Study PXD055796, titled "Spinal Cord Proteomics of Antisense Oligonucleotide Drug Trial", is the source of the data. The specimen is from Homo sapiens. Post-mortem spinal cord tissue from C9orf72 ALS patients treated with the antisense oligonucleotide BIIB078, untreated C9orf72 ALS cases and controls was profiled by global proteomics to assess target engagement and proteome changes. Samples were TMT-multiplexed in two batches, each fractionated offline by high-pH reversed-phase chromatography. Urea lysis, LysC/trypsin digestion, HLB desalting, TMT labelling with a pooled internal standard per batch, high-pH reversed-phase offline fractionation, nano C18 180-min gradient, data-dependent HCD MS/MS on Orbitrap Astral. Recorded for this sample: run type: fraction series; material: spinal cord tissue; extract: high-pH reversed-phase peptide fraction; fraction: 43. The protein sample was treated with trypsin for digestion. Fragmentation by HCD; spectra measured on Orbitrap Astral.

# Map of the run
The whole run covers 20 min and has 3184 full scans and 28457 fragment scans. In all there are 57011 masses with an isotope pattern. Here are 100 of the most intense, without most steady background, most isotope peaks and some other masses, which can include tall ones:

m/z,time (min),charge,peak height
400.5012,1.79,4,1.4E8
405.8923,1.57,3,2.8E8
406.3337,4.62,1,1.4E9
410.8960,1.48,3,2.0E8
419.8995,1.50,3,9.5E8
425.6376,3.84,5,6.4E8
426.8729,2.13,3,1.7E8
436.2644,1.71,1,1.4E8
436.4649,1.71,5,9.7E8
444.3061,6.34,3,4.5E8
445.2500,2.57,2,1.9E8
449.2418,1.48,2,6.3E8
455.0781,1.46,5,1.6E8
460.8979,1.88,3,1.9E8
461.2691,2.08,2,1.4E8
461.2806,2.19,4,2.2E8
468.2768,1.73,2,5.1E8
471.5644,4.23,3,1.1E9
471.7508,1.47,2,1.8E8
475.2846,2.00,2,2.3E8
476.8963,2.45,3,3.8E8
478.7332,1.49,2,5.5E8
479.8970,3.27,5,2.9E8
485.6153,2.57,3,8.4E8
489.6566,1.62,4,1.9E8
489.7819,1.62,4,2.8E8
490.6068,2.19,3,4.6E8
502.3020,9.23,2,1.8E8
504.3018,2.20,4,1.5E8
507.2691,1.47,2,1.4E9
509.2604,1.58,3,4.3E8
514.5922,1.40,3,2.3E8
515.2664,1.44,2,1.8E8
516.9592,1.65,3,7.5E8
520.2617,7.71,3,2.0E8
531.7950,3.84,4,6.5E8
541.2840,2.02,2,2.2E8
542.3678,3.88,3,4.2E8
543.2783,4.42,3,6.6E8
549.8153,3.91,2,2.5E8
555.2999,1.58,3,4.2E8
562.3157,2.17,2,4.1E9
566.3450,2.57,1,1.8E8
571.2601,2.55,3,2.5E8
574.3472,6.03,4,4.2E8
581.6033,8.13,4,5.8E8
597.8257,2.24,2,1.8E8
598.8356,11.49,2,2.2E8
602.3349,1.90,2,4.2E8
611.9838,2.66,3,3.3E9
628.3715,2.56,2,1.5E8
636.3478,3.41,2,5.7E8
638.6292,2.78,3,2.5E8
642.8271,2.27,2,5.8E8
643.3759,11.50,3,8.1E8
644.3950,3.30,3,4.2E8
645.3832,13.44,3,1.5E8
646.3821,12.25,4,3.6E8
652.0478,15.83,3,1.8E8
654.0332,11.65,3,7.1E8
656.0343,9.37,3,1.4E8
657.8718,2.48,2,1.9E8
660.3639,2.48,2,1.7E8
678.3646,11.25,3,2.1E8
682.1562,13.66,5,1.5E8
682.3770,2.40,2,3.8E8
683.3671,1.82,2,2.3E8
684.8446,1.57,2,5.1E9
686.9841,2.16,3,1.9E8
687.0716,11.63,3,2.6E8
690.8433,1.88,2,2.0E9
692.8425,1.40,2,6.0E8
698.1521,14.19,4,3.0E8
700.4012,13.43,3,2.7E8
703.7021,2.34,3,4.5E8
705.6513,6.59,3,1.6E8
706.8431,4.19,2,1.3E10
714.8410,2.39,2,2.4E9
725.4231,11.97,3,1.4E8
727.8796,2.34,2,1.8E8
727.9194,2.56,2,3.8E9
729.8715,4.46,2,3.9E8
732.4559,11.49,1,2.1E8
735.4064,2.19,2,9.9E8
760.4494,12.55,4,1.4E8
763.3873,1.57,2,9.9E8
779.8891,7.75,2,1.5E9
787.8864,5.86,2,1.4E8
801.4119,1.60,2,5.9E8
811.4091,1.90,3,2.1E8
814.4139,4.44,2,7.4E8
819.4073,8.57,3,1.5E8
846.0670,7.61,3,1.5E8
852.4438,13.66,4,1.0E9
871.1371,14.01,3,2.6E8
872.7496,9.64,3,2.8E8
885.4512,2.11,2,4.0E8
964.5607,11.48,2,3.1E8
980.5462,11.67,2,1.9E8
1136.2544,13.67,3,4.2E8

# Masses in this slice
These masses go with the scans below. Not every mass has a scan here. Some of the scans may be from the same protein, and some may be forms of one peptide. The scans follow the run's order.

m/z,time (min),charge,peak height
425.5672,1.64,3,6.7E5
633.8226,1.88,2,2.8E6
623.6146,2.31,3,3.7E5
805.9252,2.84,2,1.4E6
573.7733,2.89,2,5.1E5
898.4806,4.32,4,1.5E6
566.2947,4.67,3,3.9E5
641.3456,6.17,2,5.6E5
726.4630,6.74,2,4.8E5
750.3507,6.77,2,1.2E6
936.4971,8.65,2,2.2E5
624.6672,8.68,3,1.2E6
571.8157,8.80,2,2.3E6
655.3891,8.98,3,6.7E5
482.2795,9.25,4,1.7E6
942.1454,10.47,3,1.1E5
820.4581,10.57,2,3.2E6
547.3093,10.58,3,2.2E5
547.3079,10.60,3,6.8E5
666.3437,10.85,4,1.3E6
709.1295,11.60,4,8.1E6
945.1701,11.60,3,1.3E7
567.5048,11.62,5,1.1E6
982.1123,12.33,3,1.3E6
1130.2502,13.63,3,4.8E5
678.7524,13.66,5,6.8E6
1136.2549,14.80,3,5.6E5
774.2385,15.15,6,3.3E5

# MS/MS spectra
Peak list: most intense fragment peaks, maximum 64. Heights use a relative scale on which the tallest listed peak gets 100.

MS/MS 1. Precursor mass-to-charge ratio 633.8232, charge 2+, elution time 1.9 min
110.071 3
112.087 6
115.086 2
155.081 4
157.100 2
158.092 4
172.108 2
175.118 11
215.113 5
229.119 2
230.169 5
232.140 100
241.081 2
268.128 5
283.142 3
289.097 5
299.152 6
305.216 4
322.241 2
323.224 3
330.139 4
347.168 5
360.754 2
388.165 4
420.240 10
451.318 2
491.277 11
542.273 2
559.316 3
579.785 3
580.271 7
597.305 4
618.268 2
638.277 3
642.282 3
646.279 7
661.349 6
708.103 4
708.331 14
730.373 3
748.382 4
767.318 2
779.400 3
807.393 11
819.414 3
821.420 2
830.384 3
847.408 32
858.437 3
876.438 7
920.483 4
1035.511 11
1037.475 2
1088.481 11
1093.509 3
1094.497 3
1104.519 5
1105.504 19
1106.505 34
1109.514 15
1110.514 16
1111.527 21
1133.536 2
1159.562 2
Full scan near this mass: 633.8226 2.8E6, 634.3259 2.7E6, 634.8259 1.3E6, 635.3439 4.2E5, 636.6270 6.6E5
Proposed peptides:
#1 [TMTpro]-DC[Carbamidomethyl]QVIDGR: high, 99%
Fragment assignments: 175.118 y1 +R, 232.140 y2 +G, 347.168 y3 +D, 559.316 y5 +VI, 847.408 y7 +C[Carbamidomethyl]Q, 420.240 b1 +[TMTpro]-D, 580.271 b2 +C[Carbamidomethyl], 708.331 b3 +Q, 807.393 b4 +V, 920.483 b5 +I, 1035.511 b6 +D, 158.092 y1-NH3, 215.113 y2-NH3, 330.139 y3-NH3, 830.384 y7-NH3, 779.400 a4, 229.119 internal ID, 289.097 internal C[Carbamidomethyl]Q, 388.165 internal C[Carbamidomethyl]QV, 112.087 immonium R-NH3, 305.216 intact tag

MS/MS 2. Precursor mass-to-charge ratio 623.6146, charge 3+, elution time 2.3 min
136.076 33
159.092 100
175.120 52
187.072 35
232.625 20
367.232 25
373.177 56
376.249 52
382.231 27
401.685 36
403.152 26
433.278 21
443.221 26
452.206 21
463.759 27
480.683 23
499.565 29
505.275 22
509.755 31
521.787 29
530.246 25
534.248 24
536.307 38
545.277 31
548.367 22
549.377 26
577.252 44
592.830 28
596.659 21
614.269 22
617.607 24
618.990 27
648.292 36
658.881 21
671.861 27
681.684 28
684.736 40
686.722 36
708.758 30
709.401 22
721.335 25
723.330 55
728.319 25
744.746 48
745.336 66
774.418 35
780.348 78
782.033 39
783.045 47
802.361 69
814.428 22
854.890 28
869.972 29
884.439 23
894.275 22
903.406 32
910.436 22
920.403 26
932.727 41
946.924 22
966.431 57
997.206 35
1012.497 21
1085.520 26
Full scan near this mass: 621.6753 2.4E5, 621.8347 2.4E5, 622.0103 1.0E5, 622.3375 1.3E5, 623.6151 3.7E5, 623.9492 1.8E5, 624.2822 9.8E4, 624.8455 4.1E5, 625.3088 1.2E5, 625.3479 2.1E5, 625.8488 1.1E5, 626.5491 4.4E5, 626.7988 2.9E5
Proposed peptides:
#1 [TMTpro]-C[Carbamidomethyl]EEGWTGPAC[Carbamidomethyl]NQR: high, 99%
Fragment assignments: 175.120 y1 +R, 577.252 y4 +C[Carbamidomethyl]NQ, 648.292 y5 +A, 745.336 y6 +P, 373.177 y6^2, 802.361 y7 +G, 401.685 y7^2, 903.406 y8 +T, 452.206 y8^2, 723.330 b3 +[TMTpro]-C[Carbamidomethyl]EE, 780.348 b4 +G, 966.431 b5 +W, 728.319 y6-NH3, 617.607 prec-H2O^3, 159.092 immonium W

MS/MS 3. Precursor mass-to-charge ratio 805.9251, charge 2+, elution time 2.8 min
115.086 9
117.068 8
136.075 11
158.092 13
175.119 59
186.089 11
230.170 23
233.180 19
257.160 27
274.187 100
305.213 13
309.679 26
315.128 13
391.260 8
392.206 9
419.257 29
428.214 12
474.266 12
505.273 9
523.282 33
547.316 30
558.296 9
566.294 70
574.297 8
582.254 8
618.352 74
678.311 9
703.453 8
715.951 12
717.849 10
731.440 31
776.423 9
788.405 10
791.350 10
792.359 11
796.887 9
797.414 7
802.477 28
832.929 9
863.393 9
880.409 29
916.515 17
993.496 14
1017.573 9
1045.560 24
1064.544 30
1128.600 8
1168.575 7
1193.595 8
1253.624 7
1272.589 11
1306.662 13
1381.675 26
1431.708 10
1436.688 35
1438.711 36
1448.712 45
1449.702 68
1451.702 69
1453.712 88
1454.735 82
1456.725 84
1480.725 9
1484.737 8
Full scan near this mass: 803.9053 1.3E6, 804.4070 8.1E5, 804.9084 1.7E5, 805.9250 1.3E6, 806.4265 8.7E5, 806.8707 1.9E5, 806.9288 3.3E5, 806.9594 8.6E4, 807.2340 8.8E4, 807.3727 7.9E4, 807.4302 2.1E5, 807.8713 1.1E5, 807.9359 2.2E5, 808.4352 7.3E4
Proposed peptides:
#1 [TMTpro]-NQAIANEYEVR: high, 99%
Fragment assignments: 175.119 y1 +R, 274.187 y2 +V, 566.294 y4 +YE, 880.409 y7 +ANE, 993.496 y8 +I, 1064.544 y9 +A, 419.257 b1 +[TMTpro]-N, 547.316 b2 +Q, 618.352 b3 +A, 731.440 b4 +I, 802.477 b5 +A, 916.515 b6 +N, 1045.560 b7 +E, 158.092 y1-NH3, 257.160 y2-NH3, 678.311 y5-NH3, 792.359 y6-NH3, 863.393 y7-NH3, 391.260 a1, 797.414 prec-NH3^2, 186.089 internal AN, 315.128 internal ANE, 428.214 internal IANE, 136.075 immonium Y, 305.213 intact tag

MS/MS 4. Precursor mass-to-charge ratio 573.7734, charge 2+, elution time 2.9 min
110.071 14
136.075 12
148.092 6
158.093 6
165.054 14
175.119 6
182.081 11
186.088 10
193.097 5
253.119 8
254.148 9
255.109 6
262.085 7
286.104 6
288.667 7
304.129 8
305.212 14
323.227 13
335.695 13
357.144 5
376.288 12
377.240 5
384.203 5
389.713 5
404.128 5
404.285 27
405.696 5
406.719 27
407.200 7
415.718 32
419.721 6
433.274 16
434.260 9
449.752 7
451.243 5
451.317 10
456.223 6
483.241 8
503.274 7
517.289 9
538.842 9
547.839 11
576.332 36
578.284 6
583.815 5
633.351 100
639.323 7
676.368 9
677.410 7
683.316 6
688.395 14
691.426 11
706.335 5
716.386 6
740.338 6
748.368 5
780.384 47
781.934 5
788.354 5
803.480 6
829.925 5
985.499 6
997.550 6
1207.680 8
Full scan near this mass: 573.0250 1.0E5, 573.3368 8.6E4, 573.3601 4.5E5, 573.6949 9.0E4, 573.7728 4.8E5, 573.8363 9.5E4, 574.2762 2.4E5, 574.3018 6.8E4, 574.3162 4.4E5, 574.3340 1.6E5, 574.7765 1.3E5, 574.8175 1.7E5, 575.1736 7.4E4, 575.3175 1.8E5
Proposed peptides:
#1 [TMTpro]-VGDGM[Oxidation]NAY: high, 99%
Fragment assignments: 182.081 y1 +Y, 253.119 y2 +A, 404.285 b1 +[TMTpro]-V, 576.332 b3 +GD, 633.351 b4 +G, 780.384 b5 +M[Oxidation], 716.386 b5-CH4SO, 376.288 a1, 136.075 immonium Y, 305.212 intact tag

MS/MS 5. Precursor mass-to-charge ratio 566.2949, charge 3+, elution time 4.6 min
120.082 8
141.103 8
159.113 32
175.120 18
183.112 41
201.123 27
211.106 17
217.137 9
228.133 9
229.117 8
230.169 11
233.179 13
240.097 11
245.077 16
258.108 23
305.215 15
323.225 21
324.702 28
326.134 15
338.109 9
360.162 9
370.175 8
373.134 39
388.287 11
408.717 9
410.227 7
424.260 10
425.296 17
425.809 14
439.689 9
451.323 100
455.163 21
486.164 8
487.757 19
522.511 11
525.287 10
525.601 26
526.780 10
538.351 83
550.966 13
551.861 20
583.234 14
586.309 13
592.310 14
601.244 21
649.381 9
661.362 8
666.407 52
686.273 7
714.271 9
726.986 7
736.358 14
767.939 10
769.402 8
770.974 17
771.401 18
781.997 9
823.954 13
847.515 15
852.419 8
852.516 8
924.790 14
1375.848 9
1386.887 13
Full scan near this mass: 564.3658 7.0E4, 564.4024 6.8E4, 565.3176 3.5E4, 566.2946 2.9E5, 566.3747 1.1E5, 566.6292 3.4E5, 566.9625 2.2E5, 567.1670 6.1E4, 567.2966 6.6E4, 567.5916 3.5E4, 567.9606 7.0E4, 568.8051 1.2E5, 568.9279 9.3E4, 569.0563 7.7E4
Proposed peptides:
#1 EVDEQMLSVQSK[TMTpro]: high, 99%
Fragment assignments: 451.323 y1 +K[TMTpro], 538.351 y2 +S, 666.407 y3 +Q, 852.516 y5 +SV, 229.117 b2 +EV, 601.244 b5 +DEQ, 649.381 y3-NH3, 324.702 y3-H2O^2, 211.106 b2-H2O, 326.134 b3-H2O, 583.234 b5-H2O, 714.271 b6-H2O, 201.123 a2, 373.134 internal DEQ, 305.215 intact tag

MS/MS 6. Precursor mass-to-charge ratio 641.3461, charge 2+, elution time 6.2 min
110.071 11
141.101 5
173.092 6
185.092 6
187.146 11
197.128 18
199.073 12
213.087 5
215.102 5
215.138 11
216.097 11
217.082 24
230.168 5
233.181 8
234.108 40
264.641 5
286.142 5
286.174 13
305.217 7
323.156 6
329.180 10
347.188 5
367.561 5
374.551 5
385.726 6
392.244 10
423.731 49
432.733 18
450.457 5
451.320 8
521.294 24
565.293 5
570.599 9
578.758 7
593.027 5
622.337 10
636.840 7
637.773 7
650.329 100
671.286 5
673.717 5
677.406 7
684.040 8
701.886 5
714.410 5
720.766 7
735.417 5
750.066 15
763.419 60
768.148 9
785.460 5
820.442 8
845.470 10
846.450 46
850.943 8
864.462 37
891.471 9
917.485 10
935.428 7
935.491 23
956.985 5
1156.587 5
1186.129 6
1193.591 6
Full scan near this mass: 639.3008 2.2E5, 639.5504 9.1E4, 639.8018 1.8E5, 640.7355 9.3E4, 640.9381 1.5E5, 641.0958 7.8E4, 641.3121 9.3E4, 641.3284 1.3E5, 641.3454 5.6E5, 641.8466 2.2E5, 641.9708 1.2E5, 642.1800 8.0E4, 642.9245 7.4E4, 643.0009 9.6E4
Proposed peptides:
#1 [TMTpro]-SEEITALTN: high, 99%
Fragment assignments: 234.108 y2 +TN, 347.188 y3 +L, 392.244 b1 +[TMTpro]-S, 521.294 b2 +E, 650.329 b3 +E, 763.419 b4 +I, 864.462 b5 +T, 935.491 b6 +A, 216.097 y2-H2O, 217.082 y2-NH3, 329.180 y3-H2O, 846.450 b5-H2O, 917.485 b6-H2O, 622.337 a3, 735.417 a4, 173.092 internal TA, 197.128 internal IT-H2O, 215.138 internal IT, 286.174 internal ITA

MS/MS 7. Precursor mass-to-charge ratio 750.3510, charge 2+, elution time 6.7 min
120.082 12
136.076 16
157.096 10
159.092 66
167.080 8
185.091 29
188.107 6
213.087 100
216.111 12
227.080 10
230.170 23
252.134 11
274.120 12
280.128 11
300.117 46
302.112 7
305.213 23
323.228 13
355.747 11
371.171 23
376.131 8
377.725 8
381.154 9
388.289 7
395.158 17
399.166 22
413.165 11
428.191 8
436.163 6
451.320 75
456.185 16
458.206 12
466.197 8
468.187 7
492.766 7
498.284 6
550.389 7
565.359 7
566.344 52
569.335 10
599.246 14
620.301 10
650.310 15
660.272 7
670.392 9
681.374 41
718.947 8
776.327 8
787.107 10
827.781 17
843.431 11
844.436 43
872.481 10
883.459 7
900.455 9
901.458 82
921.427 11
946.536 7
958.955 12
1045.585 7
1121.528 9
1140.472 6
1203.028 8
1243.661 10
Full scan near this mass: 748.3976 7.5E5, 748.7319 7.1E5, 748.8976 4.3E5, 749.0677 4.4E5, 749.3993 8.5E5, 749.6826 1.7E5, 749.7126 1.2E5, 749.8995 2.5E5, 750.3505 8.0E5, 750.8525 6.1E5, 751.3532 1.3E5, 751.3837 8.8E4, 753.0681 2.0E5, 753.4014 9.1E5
Proposed peptides:
#1 [Acetyl]-ASPDWGYDDK[TMTpro]: high, 99%
Fragment assignments: 451.320 y1 +K[TMTpro], 566.344 y2 +D, 681.374 y3 +D, 844.436 y4 +Y, 901.458 y5 +G, 650.310 y8^2 +PDW, 413.165 b4, 599.246 b5 +W, 280.128 b3-H2O, 395.158 b4-H2O, 157.096 internal SP-CO, 167.080 internal SP-H2O, 185.091 internal SP, 213.087 internal PD, 274.120 internal DW-CO, 300.117 internal SPD, 302.112 internal DW, 399.166 internal PDW, 456.185 internal PDWG, 136.076 immonium Y, 159.092 immonium W, 305.213 intact tag

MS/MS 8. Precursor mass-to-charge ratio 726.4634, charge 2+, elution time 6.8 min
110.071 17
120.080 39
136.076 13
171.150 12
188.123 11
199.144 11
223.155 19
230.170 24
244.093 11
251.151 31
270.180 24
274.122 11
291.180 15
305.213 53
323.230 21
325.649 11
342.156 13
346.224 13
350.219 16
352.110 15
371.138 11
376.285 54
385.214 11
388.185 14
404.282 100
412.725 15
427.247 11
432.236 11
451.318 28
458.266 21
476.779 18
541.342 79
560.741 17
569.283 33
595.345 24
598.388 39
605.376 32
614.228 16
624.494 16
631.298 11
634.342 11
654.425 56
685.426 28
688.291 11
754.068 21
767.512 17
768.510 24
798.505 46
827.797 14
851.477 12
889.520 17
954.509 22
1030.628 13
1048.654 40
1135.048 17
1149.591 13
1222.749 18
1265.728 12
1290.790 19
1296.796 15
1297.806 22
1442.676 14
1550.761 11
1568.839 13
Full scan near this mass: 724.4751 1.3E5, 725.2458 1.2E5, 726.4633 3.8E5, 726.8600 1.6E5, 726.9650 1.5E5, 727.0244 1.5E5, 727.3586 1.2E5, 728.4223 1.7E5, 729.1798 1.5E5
Proposed peptides:
#1 [TMTpro]-VHIISFK[TMTpro]: medium, 75%
Fragment assignments: 451.318 y1 +K[TMTpro], 598.388 y2 +F, 685.426 y3 +S, 798.505 y4 +I, 1048.654 y6 +HI, 404.282 b1 +[TMTpro]-V, 541.342 b2 +H, 654.425 b3 +I, 767.512 b4 +I, 1030.628 y6-H2O, 376.285 a1, 110.071 immonium H, 120.080 immonium F, 305.213 intact tag

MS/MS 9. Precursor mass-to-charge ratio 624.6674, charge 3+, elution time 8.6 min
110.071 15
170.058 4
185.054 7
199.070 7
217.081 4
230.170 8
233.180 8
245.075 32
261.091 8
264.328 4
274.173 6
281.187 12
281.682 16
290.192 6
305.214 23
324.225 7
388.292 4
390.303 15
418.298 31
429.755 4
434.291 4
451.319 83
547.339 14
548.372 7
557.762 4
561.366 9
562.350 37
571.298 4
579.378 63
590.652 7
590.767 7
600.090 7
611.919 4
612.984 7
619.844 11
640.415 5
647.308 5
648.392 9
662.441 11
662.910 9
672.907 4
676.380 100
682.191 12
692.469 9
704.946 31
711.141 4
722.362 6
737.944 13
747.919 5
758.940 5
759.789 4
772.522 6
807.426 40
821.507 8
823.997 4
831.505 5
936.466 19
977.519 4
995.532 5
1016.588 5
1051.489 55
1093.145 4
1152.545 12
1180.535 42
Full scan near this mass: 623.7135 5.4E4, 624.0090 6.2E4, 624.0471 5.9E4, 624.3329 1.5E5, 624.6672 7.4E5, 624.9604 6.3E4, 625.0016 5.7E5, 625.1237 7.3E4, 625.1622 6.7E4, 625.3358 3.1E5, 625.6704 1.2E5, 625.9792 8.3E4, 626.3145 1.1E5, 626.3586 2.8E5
Proposed peptides:
#1 [TMTpro]-IEEMEDELQK[TMTpro]: high, 99%
Fragment assignments: 451.319 y1 +K[TMTpro], 579.378 y2 +Q, 290.192 y2^2, 692.469 y3 +L, 821.507 y4 +E, 418.298 b1 +[TMTpro]-I, 547.339 b2 +E, 676.380 b3 +E, 807.426 b4 +M, 936.466 b5 +E, 1051.489 b6 +D, 1180.535 b7 +E, 434.291 y1-NH3, 561.366 y2-H2O, 562.350 y2-NH3, 281.682 y2-NH3^2, 390.303 a1, 648.392 a3, 1152.545 a7, 217.081 internal ED-CO, 245.075 internal ED, 261.091 internal EM, 305.214 intact tag

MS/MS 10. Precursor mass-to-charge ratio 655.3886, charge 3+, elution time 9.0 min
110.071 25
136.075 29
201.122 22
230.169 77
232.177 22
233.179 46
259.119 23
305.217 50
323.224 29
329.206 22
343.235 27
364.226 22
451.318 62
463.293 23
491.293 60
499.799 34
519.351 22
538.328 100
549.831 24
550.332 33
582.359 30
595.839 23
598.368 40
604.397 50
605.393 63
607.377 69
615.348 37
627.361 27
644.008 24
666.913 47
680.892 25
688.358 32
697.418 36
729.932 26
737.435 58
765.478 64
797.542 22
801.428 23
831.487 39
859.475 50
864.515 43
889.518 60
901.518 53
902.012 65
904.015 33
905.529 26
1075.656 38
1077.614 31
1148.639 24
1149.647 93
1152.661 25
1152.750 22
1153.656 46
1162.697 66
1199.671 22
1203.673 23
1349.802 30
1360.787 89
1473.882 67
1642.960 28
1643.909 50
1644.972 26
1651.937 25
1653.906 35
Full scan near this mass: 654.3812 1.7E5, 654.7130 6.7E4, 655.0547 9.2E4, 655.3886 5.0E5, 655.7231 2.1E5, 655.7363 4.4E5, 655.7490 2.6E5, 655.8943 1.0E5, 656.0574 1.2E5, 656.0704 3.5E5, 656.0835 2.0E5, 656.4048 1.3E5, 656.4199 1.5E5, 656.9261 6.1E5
Proposed peptides:
#1 [TMTpro]-WIGLDLSNGK[TMTpro]PR: fairly high, 90%
Fragment assignments: 1075.656 y7, 538.328 y7^2, 595.839 y8^2 +D, 1360.787 y10 +GL, 680.892 y10^2, 1473.882 y11 +I, 737.435 y11^2, 491.293 b1 +[TMTpro]-W, 889.518 b5, 1203.673 b8 +LSN, 463.293 a1, 305.217 intact tag

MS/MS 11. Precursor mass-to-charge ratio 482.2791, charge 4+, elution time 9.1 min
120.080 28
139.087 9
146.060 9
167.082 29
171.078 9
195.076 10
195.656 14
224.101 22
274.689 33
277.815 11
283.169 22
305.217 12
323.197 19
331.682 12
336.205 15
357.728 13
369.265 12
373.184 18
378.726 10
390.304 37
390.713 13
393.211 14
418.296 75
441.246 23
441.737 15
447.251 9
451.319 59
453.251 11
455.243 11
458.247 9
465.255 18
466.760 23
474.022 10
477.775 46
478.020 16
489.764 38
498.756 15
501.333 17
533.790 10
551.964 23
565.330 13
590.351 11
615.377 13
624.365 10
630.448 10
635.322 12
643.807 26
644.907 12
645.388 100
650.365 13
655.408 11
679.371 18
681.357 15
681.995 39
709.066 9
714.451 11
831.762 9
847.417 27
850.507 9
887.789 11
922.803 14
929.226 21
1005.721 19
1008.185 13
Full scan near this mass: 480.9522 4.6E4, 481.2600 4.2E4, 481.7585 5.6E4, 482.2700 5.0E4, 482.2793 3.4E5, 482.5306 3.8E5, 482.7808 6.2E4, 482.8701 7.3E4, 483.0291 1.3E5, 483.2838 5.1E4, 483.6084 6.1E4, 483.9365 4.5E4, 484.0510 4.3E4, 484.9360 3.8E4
Proposed peptides:
#1 [TMTpro]-IM[Oxidation]NTFSVVPS[Dehydrated]PK[TMTpro]: low, 50%
#2 [TMTpro]-IM[Oxidation]NT[Dehydrated]FSVVPSPK[TMTpro]: very low, 15%
#3 [TMTpro]-IM[Oxidation]NTFS[Dehydrated]VVPSPK[TMTpro]: very low, 15%
The fragments leave the site open.
Fragment assignments under the best match: 451.319 y1 +K[TMTpro], 274.689 y2^2 +P, 714.451 y4 +PS[Dehydrated], 357.728 y4^2, 624.365 y9^2, 418.296 b1 +[TMTpro]-I, 565.330 b2 +M[Oxidation], 679.371 b3 +N, 501.333 b2-CH4SO, 615.377 b3-CH4SO, 390.304 a1, 477.775 prec-H2O^4, 478.020 prec-NH3^4, 120.080 immonium F

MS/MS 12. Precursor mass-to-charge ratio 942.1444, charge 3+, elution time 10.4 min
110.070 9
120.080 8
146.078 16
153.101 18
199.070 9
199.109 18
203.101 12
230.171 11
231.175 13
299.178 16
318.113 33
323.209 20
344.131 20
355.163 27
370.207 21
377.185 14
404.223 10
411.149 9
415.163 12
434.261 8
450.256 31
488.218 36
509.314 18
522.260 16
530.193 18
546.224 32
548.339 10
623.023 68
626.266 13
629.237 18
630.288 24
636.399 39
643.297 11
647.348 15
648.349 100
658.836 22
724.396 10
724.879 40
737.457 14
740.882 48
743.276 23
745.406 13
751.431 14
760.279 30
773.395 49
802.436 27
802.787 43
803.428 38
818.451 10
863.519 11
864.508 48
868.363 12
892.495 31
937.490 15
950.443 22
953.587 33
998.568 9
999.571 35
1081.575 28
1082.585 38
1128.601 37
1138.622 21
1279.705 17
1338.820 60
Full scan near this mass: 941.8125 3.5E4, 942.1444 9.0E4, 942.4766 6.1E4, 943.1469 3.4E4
Proposed peptides:
#1 [TMTpro]-DLDPGPVTTEDTPMDAIDANK[TMTpro] picked at isotope +1: fairly high, 90%
Fragment assignments: 636.399 y3 +ANK[TMTpro], 751.431 y4 +D, 864.508 y5 +I, 648.349 b3 +[TMTpro]-DLD, 745.406 b4 +P, 802.436 b5 +G, 548.339 y2-NH3, 1081.575 b8-H2O, 1082.585 b8-H2O iso1

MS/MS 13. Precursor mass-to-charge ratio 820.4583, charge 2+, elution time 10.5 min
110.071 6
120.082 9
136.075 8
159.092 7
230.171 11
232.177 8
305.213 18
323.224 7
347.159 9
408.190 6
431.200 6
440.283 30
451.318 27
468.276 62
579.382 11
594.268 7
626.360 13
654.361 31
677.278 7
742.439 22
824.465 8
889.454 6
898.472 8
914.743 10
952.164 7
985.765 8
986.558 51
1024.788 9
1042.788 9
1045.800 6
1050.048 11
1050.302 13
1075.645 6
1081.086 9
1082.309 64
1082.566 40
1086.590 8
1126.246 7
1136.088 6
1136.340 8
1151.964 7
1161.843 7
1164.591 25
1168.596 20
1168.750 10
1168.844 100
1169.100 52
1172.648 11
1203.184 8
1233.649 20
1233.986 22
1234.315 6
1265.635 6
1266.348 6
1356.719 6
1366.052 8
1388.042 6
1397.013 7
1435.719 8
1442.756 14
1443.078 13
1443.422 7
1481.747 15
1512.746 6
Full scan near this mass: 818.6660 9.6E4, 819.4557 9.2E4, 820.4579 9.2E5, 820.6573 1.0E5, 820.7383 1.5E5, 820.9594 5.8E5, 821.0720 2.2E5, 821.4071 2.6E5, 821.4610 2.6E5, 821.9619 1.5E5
Proposed peptides:
#1 [TMTpro]-YWPFYQK[TMTpro]: fairly high, 90%
Fragment assignments: 451.318 y1 +K[TMTpro], 579.382 y2 +Q, 742.439 y3 +Y, 986.558 y5 +PF, 1172.648 y6 +W, 468.276 b1 +[TMTpro]-Y, 654.361 b2 +W, 898.472 b4 +PF, 440.283 a1, 626.360 a2, 408.190 internal PFY, 594.268 internal WPFY, 120.082 immonium F, 136.075 immonium Y, 159.092 immonium W, 305.213 intact tag

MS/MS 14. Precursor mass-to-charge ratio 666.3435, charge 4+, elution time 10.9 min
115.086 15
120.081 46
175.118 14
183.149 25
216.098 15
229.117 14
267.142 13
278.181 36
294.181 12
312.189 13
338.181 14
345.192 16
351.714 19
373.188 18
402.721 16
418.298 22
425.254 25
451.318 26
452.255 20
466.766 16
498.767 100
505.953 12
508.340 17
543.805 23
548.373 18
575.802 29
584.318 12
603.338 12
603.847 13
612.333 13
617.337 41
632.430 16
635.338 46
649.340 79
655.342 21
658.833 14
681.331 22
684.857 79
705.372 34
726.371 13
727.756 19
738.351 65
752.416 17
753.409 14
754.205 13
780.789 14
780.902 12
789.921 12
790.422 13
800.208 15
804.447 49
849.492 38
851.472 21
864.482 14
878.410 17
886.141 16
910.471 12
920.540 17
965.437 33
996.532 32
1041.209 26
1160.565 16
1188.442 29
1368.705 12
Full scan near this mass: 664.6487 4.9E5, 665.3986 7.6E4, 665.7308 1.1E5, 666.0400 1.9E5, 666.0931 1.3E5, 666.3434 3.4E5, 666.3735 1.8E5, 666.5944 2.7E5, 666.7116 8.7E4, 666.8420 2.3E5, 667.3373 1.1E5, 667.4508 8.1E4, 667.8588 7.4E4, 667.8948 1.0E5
Proposed peptides:
#1 [TMTpro]-LHFFM[Oxidation]PGFAPLTSRGSQQ[Deamidated]YR picked at isotope +1: low, 50%
#2 [TMTpro]-LHFFM[Oxidation]PGFAPLTSRGSQ[Deamidated]QYR picked at isotope +1: very low, 25%
#3 [TMTpro]-LHFFM[Oxidation]PGFAPLTSRGSQQYR picked at isotope +2: very low, 10%
Either deamidation, or the instrument picked a heavier isotope.
Fragment assignments under the best match: 175.118 y1 +R, 338.181 y2 +Y, 418.298 b1 +[TMTpro]-L, 278.181 b2^2 +H, 351.714 b3^2 +F, 849.492 b4 +F, 425.254 b4^2, 996.532 b5 +M[Oxidation], 498.767 b5^2, 575.802 b7^2 +PG, 649.340 b8^2 +F, 1368.705 b9 +A, 684.857 b9^2, 789.921 b11^2 +PL, 878.410 y7-NH3, 965.437 y8-NH3, 294.181 internal PLT-H2O, 312.189 internal PLT, 373.188 internal PGFA, 120.081 immonium F, 790.422 b11^2 iso1

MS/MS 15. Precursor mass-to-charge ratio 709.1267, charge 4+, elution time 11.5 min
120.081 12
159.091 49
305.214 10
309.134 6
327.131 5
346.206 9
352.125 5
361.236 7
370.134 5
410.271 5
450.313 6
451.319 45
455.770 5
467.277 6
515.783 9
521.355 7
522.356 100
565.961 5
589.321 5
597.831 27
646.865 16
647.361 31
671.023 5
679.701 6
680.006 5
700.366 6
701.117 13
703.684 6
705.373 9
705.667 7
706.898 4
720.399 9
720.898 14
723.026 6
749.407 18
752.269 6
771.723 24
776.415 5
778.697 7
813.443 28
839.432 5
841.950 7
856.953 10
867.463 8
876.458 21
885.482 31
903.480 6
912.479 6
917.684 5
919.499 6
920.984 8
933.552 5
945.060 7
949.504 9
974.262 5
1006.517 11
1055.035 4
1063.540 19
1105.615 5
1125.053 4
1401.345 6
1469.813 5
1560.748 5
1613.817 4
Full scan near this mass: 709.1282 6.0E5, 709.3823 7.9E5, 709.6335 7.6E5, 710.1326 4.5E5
Proposed peptides:
#1 [TMTpro]-IFRPDNFVFGQSGAGNNWAK[TMTpro]: high, 99%
Fragment assignments: 451.319 y1 +K[TMTpro], 522.356 y2 +A, 361.236 b3^2 +[TMTpro]-IFR, 933.552 b5 +PD, 467.277 b5^2, 597.831 b7^2 +NF, 647.361 b8^2 +V, 720.898 b9^2 +F, 749.407 b10^2 +G, 813.443 b11^2 +Q, 856.953 b12^2 +S, 920.984 b14^2 +GA, 949.504 b15^2 +G, 1006.517 b16^2 +N, 1063.540 b17^2 +N, 346.206 y3-NH3^2, 919.499 y5-NH3, 515.783 b6-NH3^2, 589.321 b7-NH3^2, 876.458 b13-H2O^2, 912.479 b14-NH3^2, 1055.035 b17-NH3^2, 327.131 internal PDN, 120.081 immonium F, 159.091 immonium W, 305.214 intact tag

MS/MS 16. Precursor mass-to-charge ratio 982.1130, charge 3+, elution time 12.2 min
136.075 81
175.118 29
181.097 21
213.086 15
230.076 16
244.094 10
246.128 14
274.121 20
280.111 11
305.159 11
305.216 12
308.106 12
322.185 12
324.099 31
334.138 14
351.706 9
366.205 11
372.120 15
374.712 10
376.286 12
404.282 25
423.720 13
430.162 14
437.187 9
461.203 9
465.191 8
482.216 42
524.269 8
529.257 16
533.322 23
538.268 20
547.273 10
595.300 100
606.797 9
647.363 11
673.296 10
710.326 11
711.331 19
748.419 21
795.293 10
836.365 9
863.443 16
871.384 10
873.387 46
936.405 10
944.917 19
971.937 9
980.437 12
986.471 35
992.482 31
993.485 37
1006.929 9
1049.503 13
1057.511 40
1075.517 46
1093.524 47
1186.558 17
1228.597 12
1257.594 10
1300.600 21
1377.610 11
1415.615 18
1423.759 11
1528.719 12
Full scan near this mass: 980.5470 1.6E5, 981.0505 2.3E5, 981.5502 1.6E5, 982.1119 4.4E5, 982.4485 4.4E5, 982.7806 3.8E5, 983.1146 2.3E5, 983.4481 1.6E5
Proposed peptides:
#1 [TMTpro]-VENTDETYC[Carbamidomethyl]IDNEALYDIC[Carbamidomethyl]FR: high, 99%
Fragment assignments: 175.118 y1 +R, 322.185 y2 +F, 482.216 y3 +C[Carbamidomethyl], 595.300 y4 +I, 710.326 y5 +D, 873.387 y6 +Y, 986.471 y7 +L, 1057.511 y8 +A, 529.257 y8^2, 1186.558 y9 +E, 1300.600 y10 +N, 1415.615 y11 +D, 1528.719 y12 +I, 404.282 b1 +[TMTpro]-V, 533.322 b2 +E, 647.363 b3 +N, 748.419 b4 +T, 863.443 b5 +D, 992.482 b6 +E, 1093.524 b7 +T, 305.159 y2-NH3, 465.191 y3-NH3, 836.365 y13-NH3^2, 1075.517 b7-H2O, 376.286 a1, 230.076 internal DN, 246.128 internal C[Carbamidomethyl]I-CO, 274.121 internal C[Carbamidomethyl]I, 280.111 internal C[Carbamidomethyl]F-CO, 308.106 internal C[Carbamidomethyl]F, 324.099 internal YC[Carbamidomethyl], 136.075 immonium Y, 305.216 intact tag, 993.485 b6 iso1

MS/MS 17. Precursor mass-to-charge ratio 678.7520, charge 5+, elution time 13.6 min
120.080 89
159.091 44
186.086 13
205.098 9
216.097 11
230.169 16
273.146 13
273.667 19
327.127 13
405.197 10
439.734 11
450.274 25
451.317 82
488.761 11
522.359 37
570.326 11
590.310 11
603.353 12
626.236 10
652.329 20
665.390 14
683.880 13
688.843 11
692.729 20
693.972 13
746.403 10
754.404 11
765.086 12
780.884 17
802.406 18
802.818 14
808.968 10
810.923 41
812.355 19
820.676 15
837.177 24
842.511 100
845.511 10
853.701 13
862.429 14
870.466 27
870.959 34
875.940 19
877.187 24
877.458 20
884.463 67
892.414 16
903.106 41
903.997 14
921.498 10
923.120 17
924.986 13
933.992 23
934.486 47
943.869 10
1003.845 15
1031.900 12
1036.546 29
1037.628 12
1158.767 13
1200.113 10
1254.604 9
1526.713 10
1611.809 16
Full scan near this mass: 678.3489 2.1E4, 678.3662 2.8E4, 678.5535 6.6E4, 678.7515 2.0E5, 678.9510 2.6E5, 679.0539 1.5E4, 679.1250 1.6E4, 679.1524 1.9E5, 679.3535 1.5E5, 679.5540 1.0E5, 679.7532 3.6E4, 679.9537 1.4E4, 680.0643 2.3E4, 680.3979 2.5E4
Proposed peptides:
#1 [TMTpro]-SGPFGQIFRPDNFVFGQSGAGNN[Ammonia-loss]WAK[TMTpro]: very low, 20%
#2 [TMTpro]-SGPFGQIFRPDNFVFGQSGAGN[Ammonia-loss]NWAK[TMTpro]: very low, 20%
The fragments leave the site open.
Fragment assignments under the best match: 451.317 y1 +K[TMTpro], 522.359 y2 +A, 488.761 y6^2, 688.843 y11^2, 1200.113 y19^2, 810.923 b12^2, 884.463 b13^2 +F, 933.992 b14^2 +V, 802.406 b12-NH3^2, 875.940 b13-NH3^2, 924.986 b14-H2O^2, 186.086 internal GAG, 216.097 internal SGA, 327.127 internal PDN, 120.080 immonium F, 159.091 immonium W, 934.486 b14^2 iso1

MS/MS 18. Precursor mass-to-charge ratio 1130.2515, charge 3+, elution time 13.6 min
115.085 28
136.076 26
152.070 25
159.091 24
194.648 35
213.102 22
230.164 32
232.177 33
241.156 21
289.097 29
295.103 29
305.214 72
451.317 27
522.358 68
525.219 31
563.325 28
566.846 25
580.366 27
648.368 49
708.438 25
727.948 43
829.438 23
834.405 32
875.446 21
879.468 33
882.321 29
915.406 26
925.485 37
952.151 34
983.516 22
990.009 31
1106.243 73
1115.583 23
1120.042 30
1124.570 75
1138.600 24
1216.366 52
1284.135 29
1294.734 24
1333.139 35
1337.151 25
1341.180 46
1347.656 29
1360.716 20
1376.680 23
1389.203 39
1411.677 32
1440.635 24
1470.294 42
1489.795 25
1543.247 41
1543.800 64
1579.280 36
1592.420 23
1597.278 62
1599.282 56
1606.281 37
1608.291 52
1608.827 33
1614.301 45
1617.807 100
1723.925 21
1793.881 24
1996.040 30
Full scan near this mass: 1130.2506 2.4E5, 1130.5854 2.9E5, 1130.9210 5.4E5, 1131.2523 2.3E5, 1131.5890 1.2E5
Proposed peptides:
#1 [TMTpro]-SGPFGQIFRPD[Dehydrated]NFVFGQSGAGNNWAK[TMTpro]: very low, 30%
#2 [TMTpro]-S[Dehydrated]GPFGQIFRPDNFVFGQSGAGNNWAK[TMTpro]: very low, 5%
The fragments leave the site open.
Fragment assignments under the best match: 451.317 y1 +K[TMTpro], 522.358 y2 +A, 708.438 y3 +W, 1138.600 b8, 1294.734 b9 +R, 875.446 b13^2, 1996.040 b15 +VF, 1284.135 b22^2, 1341.180 b23^2 +N, 1376.680 y11-NH3, 990.009 b15-NH3^2, 1124.570 prec-NH3^3, 159.091 immonium W, 305.214 intact tag

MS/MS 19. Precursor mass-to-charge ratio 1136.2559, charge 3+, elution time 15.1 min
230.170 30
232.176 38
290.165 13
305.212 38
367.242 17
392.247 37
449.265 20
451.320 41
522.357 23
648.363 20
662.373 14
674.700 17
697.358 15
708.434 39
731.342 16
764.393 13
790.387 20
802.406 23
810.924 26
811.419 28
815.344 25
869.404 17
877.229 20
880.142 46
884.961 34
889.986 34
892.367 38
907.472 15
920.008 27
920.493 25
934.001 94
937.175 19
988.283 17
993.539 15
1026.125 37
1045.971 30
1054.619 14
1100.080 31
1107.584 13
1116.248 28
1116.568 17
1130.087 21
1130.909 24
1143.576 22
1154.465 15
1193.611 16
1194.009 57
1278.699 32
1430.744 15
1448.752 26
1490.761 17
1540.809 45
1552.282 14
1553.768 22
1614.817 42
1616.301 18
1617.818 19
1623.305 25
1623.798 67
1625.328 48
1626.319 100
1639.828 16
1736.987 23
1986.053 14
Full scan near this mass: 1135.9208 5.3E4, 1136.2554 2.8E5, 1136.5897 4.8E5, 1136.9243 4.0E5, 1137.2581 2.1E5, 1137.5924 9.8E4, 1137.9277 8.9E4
Against scan 15, this peptide measures about 573.27 Da heavier. The peaks in common include scan 15's y1 and y2. Shifted by that mass, divided by the ion's charge: scan 15's b8^2 to 934.001 (b14^2 here), b11^2 to 1100.080 (b17^2 here), b12^2 to 1143.576 (b18^2 here).
Proposed peptides:
#1 [TMTpro]-SGPFGQIFRPDNFVFGQSGAGNNWAK[TMTpro]: fairly high, 90%
Fragment assignments: 451.320 y1 +K[TMTpro], 522.357 y2 +A, 708.434 y3 +W, 993.539 y6 +GNN, 697.358 y11^2, 1540.809 y12 +F, 1639.828 y13 +V, 392.247 b1 +[TMTpro]-S, 449.265 b2 +G, 810.924 b12^2, 934.001 b14^2 +FV, 1100.080 b17^2 +FGQ, 1143.576 b18^2 +S, 811.419 y13-H2O^2, 884.961 y14-H2O^2, 802.406 b12-NH3^2, 305.212 intact tag

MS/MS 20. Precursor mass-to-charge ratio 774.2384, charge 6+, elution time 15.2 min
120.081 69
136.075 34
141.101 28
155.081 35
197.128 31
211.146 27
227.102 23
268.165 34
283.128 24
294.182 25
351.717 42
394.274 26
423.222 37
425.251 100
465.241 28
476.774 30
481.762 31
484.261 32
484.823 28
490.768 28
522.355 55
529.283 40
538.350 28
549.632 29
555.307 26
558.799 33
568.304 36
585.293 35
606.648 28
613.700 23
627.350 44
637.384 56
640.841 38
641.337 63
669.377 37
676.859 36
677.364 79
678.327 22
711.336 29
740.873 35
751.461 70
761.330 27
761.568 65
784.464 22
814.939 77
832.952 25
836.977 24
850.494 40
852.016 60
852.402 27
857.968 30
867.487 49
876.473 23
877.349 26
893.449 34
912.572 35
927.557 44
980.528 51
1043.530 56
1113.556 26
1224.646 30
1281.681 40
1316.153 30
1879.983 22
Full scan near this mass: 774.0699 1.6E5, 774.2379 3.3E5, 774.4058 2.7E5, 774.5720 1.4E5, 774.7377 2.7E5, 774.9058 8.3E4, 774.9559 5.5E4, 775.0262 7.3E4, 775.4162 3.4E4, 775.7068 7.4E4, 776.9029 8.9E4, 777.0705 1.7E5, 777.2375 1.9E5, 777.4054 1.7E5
Proposed peptides:
#1 [TMTpro]-LHFFMPGFAPLTSRGSQ[Deamidated]QYRALTVPELTQQM[Oxidation]FDAK[TMTpro] picked at isotope +2: very low, 15%
#2 [TMTpro]-LHFFMPGFAPLTSRGSQQ[Deamidated]YRALTVPELTQQM[Oxidation]FDAK[TMTpro] picked at isotope +2: very low, 15%
#3 [TMTpro]-LHFFMPGFAPLTSRGSQQYRALTVPELTQQ[Deamidated]M[Oxidation]FDAK[TMTpro] picked at isotope +2: very low, 10%
#4 [TMTpro]-LHFFMPGFAPLTSRGSQQYRALTVPELTQ[Deamidated]QM[Oxidation]FDAK[TMTpro] picked at isotope +2: very low, 10%
Fragment assignments under the best match: 522.355 y2 +AK[TMTpro], 637.384 y3 +D, 784.464 y4 +F, 351.717 b3^2 +[TMTpro]-LHF, 425.251 b4^2 +F, 980.528 b5 +M, 490.768 b5^2, 1281.681 b8 +PGF, 641.337 b8^2, 676.859 b9^2 +A, 867.487 y5-CH4SO, 585.293 y7-H2O^2, 1224.646 y8-CH4SO, 481.762 b5-H2O^2, 558.799 b7-H2O^2, 120.081 immonium F, 136.075 immonium Y, 677.364 b9^2 iso1

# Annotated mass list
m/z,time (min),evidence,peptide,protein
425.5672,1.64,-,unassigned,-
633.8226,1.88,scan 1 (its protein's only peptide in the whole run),[TMTpro]-DC[Carbamidomethyl]QVIDGR,TPPP (rests on one peptide)
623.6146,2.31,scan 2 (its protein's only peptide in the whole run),[TMTpro]-C[Carbamidomethyl]EEGWTGPAC[Carbamidomethyl]NQR,TENM3 (rests on one peptide)
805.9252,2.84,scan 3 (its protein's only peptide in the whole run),[TMTpro]-NQAIANEYEVR,FAM98A (rests on one peptide)
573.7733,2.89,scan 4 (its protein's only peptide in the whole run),[TMTpro]-VGDGM[Oxidation]NAY,SNX2 (rests on one peptide)
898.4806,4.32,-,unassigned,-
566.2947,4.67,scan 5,EVDEQMLSVQSK[TMTpro],TUBB4A
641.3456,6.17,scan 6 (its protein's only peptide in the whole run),[TMTpro]-SEEITALTN,AMPD3 (rests on one peptide)
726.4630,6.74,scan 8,[TMTpro]-VHIISFK[TMTpro] (uncertain),"GATM, if the peptide is right"
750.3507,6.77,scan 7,[Acetyl]-ASPDWGYDDK[TMTpro],CA1
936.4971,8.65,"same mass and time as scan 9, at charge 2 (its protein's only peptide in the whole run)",[TMTpro]-IEEMEDELQK[TMTpro],MIA3 (rests on one peptide)
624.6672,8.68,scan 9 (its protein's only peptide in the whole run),[TMTpro]-IEEMEDELQK[TMTpro],MIA3 (rests on one peptide)
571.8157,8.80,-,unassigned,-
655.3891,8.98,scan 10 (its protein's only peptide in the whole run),[TMTpro]-WIGLDLSNGK[TMTpro]PR,TCP1 (rests on one peptide)
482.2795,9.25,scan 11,[TMTpro]-IM[Oxidation]NTFSVVPS[Dehydrated]PK[TMTpro] (site uncertain),TUBB4A (or a close relative)
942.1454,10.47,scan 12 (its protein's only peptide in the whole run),[TMTpro]-DLDPGPVTTEDTPMDAIDANK[TMTpro] picked at isotope +1,MIA3 (rests on one peptide)
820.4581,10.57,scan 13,[TMTpro]-YWPFYQK[TMTpro],GATM
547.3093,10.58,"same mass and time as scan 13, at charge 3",[TMTpro]-YWPFYQK[TMTpro],GATM
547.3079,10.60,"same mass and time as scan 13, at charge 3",[TMTpro]-YWPFYQK[TMTpro],GATM
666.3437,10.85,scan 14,[TMTpro]-LHFFM[Oxidation]PGFAPLTSRGSQQ[Deamidated]YR picked at isotope +1 (uncertain),TUBB4A (or a close relative)
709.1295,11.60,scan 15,[TMTpro]-IFRPDNFVFGQSGAGNNWAK[TMTpro],TUBB4A (or a close relative)
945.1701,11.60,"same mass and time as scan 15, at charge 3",[TMTpro]-IFRPDNFVFGQSGAGNNWAK[TMTpro],TUBB4A (or a close relative)
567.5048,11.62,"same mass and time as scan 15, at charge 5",[TMTpro]-IFRPDNFVFGQSGAGNNWAK[TMTpro],TUBB4A (or a close relative)
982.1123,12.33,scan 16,[TMTpro]-VENTDETYC[Carbamidomethyl]IDNEALYDIC[Carbamidomethyl]FR,TUBB4A (or a close relative)
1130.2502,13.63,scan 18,[TMTpro]-SGPFGQIFRPD[Dehydrated]NFVFGQSGAGNNWAK[TMTpro] (only a guess),"TUBB4A (or a close relative), if the peptide is right"
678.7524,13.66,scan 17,[TMTpro]-SGPFGQIFRPDNFVFGQSGAGNN[Ammonia-loss]WAK[TMTpro] (only a guess),"TUBB4A (or a close relative), if the peptide is right"
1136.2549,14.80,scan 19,[TMTpro]-SGPFGQIFRPDNFVFGQSGAGNNWAK[TMTpro],TUBB4A (or a close relative)
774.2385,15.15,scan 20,[TMTpro]-LHFFMPGFAPLTSRGSQ[Deamidated]QYRALTVPELTQQM[Oxidation]FDAK[TMTpro] picked at isotope +2 (only a guess),"TUBB4A (or a close relative), if the peptide is right"

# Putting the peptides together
- Scans 5, 11, 14, 15, 16 and 19: 6 peptides of Tubulin beta-4A chain (TUBB4A, P04350). These scans cover residues 78-103, 163-174, 193-213, 263-282 and 325-336 of its 444 residues. 5 of the peptides could also come from a close relative. Scans 17, 18 and 20 may belong here too.
- Scans 9 and 12: 2 peptides of Transport and Golgi organization protein 1 homolog (MIA3, Q5JRA6). These scans cover residues 1107-1127 and 1573-1582 of its 1907 residues.